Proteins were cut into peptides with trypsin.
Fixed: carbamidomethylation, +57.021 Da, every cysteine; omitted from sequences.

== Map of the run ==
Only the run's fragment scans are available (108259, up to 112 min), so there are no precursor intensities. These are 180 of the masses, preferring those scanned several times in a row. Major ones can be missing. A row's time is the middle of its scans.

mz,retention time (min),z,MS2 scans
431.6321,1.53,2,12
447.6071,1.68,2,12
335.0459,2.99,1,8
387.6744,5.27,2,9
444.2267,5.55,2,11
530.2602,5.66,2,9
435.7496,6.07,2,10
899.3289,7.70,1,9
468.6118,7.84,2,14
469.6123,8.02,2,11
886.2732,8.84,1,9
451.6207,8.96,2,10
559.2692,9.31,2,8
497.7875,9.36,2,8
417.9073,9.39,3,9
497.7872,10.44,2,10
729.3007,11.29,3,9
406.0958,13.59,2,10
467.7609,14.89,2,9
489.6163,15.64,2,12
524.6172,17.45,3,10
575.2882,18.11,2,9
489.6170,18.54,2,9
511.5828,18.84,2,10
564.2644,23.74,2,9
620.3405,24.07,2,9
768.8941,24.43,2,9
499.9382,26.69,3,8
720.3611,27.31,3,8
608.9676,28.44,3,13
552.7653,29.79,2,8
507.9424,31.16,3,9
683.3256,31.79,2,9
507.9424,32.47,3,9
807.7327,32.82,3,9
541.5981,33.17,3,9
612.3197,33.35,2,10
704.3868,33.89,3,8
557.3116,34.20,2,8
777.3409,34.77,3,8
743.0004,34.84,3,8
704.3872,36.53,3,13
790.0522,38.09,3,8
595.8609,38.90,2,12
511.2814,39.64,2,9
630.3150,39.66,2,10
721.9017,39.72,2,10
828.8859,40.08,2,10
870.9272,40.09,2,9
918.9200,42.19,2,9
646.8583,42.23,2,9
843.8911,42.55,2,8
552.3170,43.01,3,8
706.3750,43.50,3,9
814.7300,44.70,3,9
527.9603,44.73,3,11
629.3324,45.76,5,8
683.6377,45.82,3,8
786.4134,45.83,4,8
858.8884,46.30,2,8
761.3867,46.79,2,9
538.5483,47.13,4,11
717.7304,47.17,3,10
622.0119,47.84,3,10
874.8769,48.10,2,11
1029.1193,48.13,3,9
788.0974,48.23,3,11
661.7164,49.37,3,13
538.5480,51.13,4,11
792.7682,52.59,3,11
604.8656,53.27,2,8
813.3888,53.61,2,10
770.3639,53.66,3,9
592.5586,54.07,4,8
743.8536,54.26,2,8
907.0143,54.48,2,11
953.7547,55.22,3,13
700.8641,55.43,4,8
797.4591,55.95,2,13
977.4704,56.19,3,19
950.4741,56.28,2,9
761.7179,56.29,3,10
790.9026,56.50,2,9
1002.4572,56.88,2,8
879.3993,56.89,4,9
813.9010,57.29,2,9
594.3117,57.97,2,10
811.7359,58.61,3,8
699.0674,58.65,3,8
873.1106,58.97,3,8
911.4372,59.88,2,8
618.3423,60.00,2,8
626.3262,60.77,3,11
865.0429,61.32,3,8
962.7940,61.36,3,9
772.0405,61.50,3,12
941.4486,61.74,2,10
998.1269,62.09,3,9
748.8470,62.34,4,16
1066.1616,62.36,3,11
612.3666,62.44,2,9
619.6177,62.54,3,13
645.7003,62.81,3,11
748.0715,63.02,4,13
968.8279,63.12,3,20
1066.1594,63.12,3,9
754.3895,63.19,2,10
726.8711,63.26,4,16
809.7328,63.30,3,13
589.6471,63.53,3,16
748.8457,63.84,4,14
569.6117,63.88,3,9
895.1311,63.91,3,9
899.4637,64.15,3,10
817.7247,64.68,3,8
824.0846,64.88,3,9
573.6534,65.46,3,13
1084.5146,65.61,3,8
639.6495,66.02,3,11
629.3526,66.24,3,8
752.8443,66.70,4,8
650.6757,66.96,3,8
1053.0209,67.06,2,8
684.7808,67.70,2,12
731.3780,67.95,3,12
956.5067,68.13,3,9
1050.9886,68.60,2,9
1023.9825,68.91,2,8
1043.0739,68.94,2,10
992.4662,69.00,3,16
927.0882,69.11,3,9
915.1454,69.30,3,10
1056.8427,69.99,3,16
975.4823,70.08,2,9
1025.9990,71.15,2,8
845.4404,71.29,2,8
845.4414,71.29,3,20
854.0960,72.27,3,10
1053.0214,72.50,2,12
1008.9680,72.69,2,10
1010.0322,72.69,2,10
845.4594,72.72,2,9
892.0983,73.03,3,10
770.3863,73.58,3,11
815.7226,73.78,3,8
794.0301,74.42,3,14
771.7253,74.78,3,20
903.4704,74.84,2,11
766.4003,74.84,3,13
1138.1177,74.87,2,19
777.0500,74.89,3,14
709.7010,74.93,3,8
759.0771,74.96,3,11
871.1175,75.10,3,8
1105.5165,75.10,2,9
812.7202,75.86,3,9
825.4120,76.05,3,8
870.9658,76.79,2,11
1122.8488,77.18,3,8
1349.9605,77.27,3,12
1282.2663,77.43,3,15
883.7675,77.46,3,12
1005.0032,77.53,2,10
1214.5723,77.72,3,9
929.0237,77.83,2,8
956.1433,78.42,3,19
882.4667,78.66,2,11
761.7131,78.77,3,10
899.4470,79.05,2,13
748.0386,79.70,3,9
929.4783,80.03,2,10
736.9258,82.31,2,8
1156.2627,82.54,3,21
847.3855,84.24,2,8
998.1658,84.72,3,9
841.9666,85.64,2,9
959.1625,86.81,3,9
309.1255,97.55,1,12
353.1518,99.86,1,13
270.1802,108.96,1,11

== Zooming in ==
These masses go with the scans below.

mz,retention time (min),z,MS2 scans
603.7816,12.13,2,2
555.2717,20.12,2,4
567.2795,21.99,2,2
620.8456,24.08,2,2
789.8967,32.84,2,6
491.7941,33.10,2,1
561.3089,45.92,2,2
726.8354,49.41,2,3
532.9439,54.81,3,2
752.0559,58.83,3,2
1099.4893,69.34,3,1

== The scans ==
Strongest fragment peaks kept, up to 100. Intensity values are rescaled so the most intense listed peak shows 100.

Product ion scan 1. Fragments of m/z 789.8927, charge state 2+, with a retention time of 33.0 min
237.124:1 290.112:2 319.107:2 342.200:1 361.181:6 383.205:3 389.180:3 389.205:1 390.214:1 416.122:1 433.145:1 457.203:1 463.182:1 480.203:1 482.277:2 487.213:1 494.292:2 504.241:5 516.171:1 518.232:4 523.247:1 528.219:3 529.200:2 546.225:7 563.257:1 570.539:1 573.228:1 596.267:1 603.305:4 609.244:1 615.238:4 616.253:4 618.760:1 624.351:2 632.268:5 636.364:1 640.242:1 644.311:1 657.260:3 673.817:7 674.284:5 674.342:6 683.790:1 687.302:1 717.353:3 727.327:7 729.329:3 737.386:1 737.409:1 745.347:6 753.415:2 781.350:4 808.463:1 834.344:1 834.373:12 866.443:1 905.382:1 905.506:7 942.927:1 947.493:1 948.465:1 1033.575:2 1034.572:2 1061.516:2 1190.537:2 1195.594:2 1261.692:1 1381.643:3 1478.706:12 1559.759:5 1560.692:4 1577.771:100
Peptide candidates: {"TGCNIQPATAAYLAK": "90%"}
Identified fragments: b3 (319.107), b4-17 (416.122), b4 (433.145), y4 (494.292), a5 (518.232), b5-18 (528.219), b5-17 (529.200), b5 (546.225), y6 (636.364), b6-17 (657.260), b6 (674.284), y7 (737.409), y8 (808.463), y9 (905.506), y10 (1033.575), y10 13C (1034.572)
Likely also present: TMGVENICAVDGNAK (2+, m/z 789.86): b3 (290.112), b4 (389.180), y6 (603.305), b6 (632.268), y7 (674.342), b7 (745.347), y8 (834.373), b8 (905.382), y11 (1190.537)

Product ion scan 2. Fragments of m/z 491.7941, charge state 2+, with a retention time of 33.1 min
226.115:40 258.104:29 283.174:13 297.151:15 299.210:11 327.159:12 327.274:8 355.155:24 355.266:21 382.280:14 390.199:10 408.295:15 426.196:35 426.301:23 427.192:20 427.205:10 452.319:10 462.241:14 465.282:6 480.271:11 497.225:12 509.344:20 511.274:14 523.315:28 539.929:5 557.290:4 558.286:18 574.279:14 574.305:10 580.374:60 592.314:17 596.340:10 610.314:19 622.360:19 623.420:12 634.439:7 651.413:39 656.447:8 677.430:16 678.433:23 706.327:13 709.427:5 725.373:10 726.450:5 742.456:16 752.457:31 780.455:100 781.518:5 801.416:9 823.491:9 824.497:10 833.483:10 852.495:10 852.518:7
Peptide candidates: {"KLLAPGAEAI": "98%"}
Identified fragments: internal APG (226.115), internal GAE (258.104), internal APGA (297.151), a3 (327.274), internal PGAE (355.155), b3 (355.266), b4-18 (408.295), internal PGAEA (426.196), b4 (426.301), y6 (557.290), b6 (580.374), y7-18 (610.314), a7 (623.420), b7 (651.413), a8 (752.457), b8 (780.455), b9-18 (833.483)

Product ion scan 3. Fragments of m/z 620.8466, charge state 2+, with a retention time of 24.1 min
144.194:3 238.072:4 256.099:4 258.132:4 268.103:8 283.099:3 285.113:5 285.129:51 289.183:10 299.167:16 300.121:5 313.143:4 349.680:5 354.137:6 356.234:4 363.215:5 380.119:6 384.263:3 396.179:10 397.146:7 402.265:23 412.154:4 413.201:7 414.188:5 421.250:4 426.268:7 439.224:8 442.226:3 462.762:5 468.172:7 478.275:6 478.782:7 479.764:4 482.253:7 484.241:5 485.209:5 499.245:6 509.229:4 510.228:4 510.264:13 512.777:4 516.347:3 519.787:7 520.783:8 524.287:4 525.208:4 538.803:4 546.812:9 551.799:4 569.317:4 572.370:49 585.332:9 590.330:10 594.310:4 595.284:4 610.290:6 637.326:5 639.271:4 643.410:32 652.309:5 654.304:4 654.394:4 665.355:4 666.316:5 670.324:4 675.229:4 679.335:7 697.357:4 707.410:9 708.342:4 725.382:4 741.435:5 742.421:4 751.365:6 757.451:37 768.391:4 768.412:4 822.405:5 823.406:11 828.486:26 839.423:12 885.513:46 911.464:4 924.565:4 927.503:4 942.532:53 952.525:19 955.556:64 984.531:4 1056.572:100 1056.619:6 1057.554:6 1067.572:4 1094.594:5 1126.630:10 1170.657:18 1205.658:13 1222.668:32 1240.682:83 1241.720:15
Peptide candidates: {"AINGGANAGLLAAK": "99%"}
Identified fragments: y3 (289.183), b3 (299.167), b5-17 (396.179), y4 (402.265), b6 (484.241), y6 (572.370), y13^2 (585.332), y7 (643.410), b8-17 (652.309), b9-18 (708.342), y8 (757.451), b10-17 (822.405), y9 (828.486), b10 (839.423), y10 (885.513), y11 (942.532), b11 (952.525), y12 (1056.572), b13 (1094.594)

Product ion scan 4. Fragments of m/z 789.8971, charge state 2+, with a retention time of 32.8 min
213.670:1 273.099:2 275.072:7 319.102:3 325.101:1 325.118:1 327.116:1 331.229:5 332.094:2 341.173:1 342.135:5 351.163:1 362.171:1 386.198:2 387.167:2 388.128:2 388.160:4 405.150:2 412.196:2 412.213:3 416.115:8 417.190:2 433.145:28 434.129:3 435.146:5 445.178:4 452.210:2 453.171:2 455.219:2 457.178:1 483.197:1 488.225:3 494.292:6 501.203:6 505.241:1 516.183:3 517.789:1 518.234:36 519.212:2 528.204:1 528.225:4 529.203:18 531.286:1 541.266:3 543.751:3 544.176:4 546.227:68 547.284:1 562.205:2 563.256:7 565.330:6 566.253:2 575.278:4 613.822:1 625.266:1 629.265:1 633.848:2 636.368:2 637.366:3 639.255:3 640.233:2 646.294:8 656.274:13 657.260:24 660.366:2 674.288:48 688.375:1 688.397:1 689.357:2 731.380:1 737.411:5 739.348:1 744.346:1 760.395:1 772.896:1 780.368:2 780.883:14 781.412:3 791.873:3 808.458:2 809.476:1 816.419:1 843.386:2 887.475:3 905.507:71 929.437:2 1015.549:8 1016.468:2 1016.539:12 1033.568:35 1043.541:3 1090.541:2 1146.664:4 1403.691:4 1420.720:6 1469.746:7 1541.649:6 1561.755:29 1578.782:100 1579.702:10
Same precursor as scan 1 and at about the same time. Recurring here: that scan's b5, b6, y4, y6, y7, y8, y9 and y10.
Peptide candidates: {"TGCNIQPATAAYLAK": "99%"}
Identified fragments: b3 (319.102), y3 (331.229), internal CNI (388.160), a4 (405.150), internal PATAA (412.213), b4-17 (416.115), b4 (433.145), y4 (494.292), a5 (518.234), b5-18 (528.225), b5-17 (529.203), b5 (546.227), y5 (565.330), internal PATAAY (575.278), y6 (636.368), a6 (646.294), b6-18 (656.274), b6-17 (657.260), b6 (674.288), y7 (737.411), prec-18^2 (780.883), y8 (808.458), y9-18 (887.475), y9 (905.507), y10-18 (1015.549), y10-17 (1016.539), y10 (1033.568), y11 (1146.664), y13-17 (1403.691), y13 (1420.720), prec (1578.782)

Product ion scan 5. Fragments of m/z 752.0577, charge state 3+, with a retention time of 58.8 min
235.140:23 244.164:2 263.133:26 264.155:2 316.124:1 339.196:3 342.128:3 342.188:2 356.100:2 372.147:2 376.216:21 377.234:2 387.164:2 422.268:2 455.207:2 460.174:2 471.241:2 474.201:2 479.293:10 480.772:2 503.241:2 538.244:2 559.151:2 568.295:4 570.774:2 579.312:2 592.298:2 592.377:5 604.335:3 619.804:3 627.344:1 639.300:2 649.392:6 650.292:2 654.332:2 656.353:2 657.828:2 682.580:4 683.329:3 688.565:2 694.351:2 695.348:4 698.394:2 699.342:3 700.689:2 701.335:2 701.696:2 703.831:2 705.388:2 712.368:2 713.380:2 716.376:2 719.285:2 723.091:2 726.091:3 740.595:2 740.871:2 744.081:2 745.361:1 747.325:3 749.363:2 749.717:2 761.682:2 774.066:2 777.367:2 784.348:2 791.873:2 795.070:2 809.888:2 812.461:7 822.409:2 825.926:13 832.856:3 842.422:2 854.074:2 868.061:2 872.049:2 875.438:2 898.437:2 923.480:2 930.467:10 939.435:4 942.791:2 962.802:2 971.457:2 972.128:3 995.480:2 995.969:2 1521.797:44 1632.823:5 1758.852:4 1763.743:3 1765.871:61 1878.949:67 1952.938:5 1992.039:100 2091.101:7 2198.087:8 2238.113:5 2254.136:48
Peptide candidates: {"YVILDEPIQNEQYGIGFKK": "99%"}
Identified fragments: a2 (235.140), b2 (263.133), internal DEP (342.128), internal QNE (372.147), b3 (376.216), y3 (422.268), internal LDEP (455.207), internal ILDE (471.241), y4 (479.293), y10^2 (592.298), y5 (592.377), b5 (604.335), y6 (649.392), y7 (812.461), y14^2 (825.926), y8-17 (923.480), y13 (1521.797), y14-18 (1632.823), b15-17 (1758.852), y15 (1765.871), y16 (1878.949), y17 (1992.039), y18 (2091.101)

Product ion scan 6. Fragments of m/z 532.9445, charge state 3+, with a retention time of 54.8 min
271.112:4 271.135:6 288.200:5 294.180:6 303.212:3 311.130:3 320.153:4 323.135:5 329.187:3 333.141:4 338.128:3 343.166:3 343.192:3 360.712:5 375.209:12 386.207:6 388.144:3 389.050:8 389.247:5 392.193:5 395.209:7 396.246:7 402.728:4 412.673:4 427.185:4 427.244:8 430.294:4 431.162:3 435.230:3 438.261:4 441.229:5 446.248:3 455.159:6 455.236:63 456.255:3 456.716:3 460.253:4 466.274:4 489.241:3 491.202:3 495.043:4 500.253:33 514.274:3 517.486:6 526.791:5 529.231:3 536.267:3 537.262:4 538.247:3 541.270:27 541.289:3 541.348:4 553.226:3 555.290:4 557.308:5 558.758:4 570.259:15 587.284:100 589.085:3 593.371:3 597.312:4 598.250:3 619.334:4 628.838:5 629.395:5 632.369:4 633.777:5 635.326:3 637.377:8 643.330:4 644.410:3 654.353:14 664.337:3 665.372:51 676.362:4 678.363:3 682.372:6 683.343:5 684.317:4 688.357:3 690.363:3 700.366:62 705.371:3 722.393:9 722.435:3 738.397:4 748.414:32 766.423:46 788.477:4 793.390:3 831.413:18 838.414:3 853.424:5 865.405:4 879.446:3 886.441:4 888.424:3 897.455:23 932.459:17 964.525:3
Peptide candidates: {"HIGFPITMISNGPGR": "99%"}
Identified fragments: y3 (329.187), y4 (386.207), a4 (427.244), b4 (455.236), y5 (500.253), y10-18^2 (514.274), y6-17 (570.259), y6 (587.284), b11-18^2 (597.312), a6 (637.377), b6 (665.372), y7-18 (682.372), b13^2 (683.343), y7 (700.366), b7-18 (748.414), b7 (766.423), y8 (831.413), b8-18 (879.446), b8 (897.455), y9 (932.459)

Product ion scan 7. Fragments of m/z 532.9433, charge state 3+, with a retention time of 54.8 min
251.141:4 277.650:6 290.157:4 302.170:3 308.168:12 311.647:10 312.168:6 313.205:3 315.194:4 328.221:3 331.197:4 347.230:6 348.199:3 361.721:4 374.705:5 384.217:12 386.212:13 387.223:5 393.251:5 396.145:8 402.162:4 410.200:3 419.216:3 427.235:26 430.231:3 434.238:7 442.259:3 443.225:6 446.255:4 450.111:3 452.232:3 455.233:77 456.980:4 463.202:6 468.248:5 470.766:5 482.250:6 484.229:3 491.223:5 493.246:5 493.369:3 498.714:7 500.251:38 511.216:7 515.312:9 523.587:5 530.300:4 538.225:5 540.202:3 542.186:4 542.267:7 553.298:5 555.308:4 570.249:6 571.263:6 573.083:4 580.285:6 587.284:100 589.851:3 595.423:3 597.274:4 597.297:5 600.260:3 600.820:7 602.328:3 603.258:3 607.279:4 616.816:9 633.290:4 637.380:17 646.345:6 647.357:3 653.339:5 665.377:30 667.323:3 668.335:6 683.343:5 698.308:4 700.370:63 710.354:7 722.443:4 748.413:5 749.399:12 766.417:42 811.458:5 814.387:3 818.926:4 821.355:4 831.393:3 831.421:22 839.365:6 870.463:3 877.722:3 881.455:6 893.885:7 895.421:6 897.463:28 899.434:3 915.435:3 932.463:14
The same precursor as scan 6 and at about the same time. Shared peaks include scan 6's b8, b13^2, y4, y5, y6, y7, y8 and y9.
Peptide candidates: {"HIGFPITMISNGPGR": "99%"}
Identified fragments: b3-18 (290.157), b3 (308.168), y3-17 (312.168), b7-18^2 (374.705), y4 (386.212), internal PITM (443.225), b4 (455.233), y5 (500.251), y6-17 (570.249), y6 (587.284), b11-18^2 (597.297), a6 (637.380), b6-18 (647.357), b6 (665.377), b13^2 (683.343), y7 (700.370), b7-18 (748.413), b7 (766.417), y8-17 (814.387), y8 (831.421), b8 (897.463), y9-17 (915.435), y9 (932.463)

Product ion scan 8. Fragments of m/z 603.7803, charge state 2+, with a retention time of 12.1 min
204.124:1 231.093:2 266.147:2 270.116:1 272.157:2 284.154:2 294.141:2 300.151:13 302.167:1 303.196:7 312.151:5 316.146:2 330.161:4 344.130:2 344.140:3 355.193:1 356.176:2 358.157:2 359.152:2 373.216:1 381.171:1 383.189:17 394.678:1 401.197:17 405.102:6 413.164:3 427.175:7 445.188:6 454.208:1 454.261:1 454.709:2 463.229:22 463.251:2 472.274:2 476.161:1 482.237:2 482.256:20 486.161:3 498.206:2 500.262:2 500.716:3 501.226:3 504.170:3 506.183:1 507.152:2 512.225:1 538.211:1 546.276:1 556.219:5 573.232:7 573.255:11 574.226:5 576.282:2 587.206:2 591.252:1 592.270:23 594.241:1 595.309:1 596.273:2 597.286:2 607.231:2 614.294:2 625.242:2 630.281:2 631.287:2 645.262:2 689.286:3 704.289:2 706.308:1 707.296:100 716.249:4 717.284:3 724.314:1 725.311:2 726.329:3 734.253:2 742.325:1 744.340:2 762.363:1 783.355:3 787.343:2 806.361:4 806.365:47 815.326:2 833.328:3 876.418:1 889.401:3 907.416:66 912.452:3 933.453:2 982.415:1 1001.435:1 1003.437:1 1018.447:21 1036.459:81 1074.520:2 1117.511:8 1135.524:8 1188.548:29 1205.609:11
Peptide candidates: {"AVETVDECVGK": "99%"}
Identified fragments: a3 (272.157), b3 (300.151), y3 (303.196), internal VET-18 (312.151), internal TVD (316.146), internal VET (330.161), internal VDE (344.140), b4-18 (383.189), y7-18^2 (394.678), b4 (401.197), internal DEC (405.102), internal ETVD (445.188), y8^2 (454.208), y4 (463.229), a5 (472.274), b5-18 (482.256), b5 (500.262), internal VDEC (504.170), y5 (592.270), b6-18 (597.286), y6-18 (689.286), y6 (707.296), b7-18 (726.329), b7 (744.340), y7 (806.365), y8-18 (889.401), y8 (907.416), b9 (1003.437), y9-18 (1018.447), y9 (1036.459), y10-18 (1117.511), y10 (1135.524)

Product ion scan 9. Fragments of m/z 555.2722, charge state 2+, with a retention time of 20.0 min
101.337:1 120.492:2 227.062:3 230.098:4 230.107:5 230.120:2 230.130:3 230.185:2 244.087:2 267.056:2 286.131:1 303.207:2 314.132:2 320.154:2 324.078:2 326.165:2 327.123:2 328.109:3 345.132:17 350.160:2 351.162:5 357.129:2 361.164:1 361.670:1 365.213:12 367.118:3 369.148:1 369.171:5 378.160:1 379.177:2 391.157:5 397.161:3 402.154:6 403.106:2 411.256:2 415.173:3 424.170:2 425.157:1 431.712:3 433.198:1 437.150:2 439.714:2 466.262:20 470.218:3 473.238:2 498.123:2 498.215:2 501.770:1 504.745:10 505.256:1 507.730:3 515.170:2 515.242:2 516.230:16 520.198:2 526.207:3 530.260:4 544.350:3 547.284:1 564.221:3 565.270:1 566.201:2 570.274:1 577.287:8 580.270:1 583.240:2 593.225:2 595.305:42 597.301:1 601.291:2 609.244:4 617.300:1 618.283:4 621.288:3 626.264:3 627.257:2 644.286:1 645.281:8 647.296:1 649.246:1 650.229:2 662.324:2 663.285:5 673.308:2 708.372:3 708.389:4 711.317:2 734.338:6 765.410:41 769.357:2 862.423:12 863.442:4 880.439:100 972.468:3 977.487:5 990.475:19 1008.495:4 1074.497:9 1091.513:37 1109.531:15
Peptide candidates: {"TQDGIETFAK": "99%"}
Identified fragments: b3-18 (327.123), b3-17 (328.109), b3 (345.132), y3 (365.213), b4 (402.154), y8-18^2 (431.712), y4 (466.262), b5-17 (498.215), y9^2 (504.745), b5 (515.242), y5-18 (577.287), y5 (595.305), b6-18 (626.264), b6-17 (627.257), b6 (644.286), y6 (708.389), y7 (765.410), y8-18 (862.423), y8 (880.439), y9-18 (990.475), y9 (1008.495)

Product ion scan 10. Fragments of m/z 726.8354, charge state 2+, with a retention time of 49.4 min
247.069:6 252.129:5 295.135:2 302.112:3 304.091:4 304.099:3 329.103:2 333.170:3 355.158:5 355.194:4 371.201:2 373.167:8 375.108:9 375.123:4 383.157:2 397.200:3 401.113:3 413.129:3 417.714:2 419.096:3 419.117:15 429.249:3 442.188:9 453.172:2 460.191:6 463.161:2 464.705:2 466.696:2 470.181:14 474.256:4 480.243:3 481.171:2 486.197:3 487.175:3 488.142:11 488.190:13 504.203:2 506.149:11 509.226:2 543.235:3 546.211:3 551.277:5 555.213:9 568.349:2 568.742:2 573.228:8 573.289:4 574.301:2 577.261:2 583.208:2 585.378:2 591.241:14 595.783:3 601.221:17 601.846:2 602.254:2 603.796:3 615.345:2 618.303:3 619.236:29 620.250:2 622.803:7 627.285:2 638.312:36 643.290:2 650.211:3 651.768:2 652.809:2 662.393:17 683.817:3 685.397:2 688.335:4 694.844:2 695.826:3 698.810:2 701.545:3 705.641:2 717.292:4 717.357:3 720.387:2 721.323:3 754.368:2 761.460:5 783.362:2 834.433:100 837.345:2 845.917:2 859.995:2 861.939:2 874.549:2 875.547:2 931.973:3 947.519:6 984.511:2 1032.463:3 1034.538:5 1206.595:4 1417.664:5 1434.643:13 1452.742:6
Peptide candidates: {"MDGDSLPVSAFADK": "99%"}
Identified fragments: b2 (247.069), b3 (304.099), y3 (333.170), internal PVSA (355.194), internal GDSL (373.167), b4-18 (401.113), y8^2 (417.714), b4 (419.117), y9^2 (474.256), y4 (480.243), b5-18 (488.142), b5 (506.149), y5 (551.277), a6 (591.241), b6-18 (601.221), y12^2 (603.796), b6 (619.236), y6 (638.312), y13-17^2 (652.809), y8 (834.433), y9 (947.519), y10 (1034.538), y12 (1206.595)

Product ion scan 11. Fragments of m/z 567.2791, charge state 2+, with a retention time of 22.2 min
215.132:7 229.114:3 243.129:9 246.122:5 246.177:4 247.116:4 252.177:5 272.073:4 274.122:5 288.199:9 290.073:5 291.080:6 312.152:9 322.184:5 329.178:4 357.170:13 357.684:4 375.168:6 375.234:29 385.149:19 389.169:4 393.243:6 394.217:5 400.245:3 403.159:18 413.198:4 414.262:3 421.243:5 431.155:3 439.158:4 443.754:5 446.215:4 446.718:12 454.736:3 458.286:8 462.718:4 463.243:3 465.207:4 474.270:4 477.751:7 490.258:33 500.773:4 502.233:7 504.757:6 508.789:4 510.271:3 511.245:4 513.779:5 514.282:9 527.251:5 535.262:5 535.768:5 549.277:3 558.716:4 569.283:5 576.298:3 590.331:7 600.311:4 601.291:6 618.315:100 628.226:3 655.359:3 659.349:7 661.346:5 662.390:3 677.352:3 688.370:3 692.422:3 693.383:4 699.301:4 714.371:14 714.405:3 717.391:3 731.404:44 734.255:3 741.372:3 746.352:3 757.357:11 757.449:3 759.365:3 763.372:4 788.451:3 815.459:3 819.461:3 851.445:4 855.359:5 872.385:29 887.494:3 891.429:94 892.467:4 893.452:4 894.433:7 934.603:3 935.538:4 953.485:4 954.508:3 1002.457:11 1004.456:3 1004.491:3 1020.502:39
Peptide candidates: {"IECIQDSIR": "99%"}
Identified fragments: b2 (243.129), internal CI-28 (246.122), internal CI (274.122), y2 (288.199), y6-17^2 (357.684), a3 (375.168), y3 (375.234), b3-18 (385.149), b3 (403.159), y7^2 (446.215), y4 (490.258), y8-17^2 (502.233), y5-18 (600.311), y5-17 (601.291), y5 (618.315), y6-17 (714.371), y6 (731.404), y7 (891.429), y8-18 (1002.457)

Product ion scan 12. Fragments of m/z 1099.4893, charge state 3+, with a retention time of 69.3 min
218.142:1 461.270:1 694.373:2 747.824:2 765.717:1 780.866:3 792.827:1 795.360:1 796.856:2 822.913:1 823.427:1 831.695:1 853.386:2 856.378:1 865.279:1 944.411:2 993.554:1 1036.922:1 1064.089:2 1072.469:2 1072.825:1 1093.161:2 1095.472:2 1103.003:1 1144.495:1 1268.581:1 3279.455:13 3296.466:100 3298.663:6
Peptide candidates: {"TADDSRNEFVNGDAVFYQNGSWEYAELAK": "60%"}
Identified fragments: y6 (694.373), y7 (823.427), y14^2 (853.386), b19^2 (1072.469), b21^2 (1144.495), prec (3296.466)

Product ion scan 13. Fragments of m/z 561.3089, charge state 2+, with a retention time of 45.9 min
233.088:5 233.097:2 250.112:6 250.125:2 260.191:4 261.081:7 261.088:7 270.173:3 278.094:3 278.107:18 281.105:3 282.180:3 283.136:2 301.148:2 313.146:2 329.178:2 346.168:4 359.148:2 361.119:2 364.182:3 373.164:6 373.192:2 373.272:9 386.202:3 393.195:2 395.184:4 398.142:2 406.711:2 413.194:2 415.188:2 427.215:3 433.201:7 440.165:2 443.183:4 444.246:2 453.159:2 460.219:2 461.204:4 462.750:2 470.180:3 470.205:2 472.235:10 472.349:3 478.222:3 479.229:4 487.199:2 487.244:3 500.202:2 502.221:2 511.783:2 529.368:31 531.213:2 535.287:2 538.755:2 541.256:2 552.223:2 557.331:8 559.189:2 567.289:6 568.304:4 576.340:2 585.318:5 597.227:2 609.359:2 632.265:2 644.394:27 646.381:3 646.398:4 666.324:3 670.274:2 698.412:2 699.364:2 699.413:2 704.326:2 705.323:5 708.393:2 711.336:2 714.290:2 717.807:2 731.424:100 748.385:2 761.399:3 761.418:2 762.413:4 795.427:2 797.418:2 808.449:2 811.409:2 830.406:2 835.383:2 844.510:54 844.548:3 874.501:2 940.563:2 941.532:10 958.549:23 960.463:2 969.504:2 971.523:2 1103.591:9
Peptide candidates: {"YNLSDGVLLK": "99%"}
Identified fragments: b2-17 (261.088), b2 (278.107), b4-18 (460.219), b4-17 (461.204), y4 (472.349), b4 (478.222), y5 (529.368), b6-18 (632.265), y6 (644.394), y7 (731.424), y8 (844.510), y9-17 (941.532), y9 (958.549)

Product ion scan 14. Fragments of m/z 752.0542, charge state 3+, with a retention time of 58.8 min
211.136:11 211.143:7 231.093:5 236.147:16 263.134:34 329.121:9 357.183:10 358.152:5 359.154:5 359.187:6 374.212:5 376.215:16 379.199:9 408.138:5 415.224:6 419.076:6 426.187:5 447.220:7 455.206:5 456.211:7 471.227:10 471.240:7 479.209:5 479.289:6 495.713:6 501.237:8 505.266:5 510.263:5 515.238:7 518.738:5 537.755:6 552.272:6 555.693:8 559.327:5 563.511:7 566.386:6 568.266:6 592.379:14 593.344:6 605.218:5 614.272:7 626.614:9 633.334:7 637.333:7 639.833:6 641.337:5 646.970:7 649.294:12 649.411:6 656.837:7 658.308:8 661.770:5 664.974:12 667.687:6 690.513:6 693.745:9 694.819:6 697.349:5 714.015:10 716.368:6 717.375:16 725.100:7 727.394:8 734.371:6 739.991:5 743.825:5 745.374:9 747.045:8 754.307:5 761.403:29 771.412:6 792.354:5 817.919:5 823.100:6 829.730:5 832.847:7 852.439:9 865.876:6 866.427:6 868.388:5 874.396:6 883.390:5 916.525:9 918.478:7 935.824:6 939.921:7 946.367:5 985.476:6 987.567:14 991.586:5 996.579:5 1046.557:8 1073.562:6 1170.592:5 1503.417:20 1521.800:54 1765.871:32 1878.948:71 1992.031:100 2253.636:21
Same precursor as scan 5 and at about the same time. Shared peaks include that scan's y5, y13, y15, y16 and y17.
Peptide candidates: {"YVILDEPIQNEQYGIGFKK": "90%"}
Identified fragments: internal ILDE (471.240), y5 (592.379), y13^2 (761.403), y13 (1521.800), y15 (1765.871), y16 (1878.948), y17 (1992.031)

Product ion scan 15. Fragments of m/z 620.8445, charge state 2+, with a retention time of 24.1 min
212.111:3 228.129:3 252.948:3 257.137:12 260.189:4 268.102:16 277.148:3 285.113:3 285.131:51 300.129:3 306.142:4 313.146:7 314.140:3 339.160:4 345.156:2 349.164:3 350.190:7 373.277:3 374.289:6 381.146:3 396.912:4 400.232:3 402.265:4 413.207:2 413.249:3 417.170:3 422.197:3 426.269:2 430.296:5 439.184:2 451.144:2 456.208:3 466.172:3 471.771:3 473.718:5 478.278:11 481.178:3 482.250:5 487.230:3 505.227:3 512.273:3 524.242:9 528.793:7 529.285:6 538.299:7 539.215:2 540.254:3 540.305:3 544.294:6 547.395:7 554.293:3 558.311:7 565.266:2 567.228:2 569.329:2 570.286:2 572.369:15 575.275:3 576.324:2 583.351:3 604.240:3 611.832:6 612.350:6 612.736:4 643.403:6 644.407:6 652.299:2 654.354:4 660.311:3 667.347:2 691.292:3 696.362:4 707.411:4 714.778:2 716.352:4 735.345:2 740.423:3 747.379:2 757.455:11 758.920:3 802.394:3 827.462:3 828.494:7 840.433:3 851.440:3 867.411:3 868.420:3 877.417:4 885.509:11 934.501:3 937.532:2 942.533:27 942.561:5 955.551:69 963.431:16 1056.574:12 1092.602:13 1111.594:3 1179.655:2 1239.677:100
The same precursor as scan 3 and at about the same time. The peaks in common include scan 3's y4, y6, y7, y8, y9, y10, y11 and y12.
Peptide candidates: {"AINGGANAGLLAAK": "99%"}
Identified fragments: b4-17 (339.160), y4 (402.265), b5 (413.207), y11^2 (471.771), y12^2 (528.793), y6 (572.369), prec-17^2 (612.350), y7 (643.403), b8-17 (652.299), y8-17 (740.423), y8 (757.455), y9 (828.494), y10 (885.509), b11-18 (934.501), y11 (942.533), y12 (1056.574)

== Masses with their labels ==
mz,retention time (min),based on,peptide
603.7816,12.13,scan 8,AVETVDECVGK
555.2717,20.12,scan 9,TQDGIETFAK
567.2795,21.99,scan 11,IECIQDSIR
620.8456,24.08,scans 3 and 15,AINGGANAGLLAAK
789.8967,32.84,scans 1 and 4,TGCNIQPATAAYLAK
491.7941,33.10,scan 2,KLLAPGAEAI
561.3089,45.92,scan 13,YNLSDGVLLK
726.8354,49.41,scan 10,MDGDSLPVSAFADK
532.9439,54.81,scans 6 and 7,HIGFPITMISNGPGR
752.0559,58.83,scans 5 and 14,YVILDEPIQNEQYGIGFKK
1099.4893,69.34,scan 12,TADDSRNEFVNGDAVFYQNGSWEYAELAK (uncertain)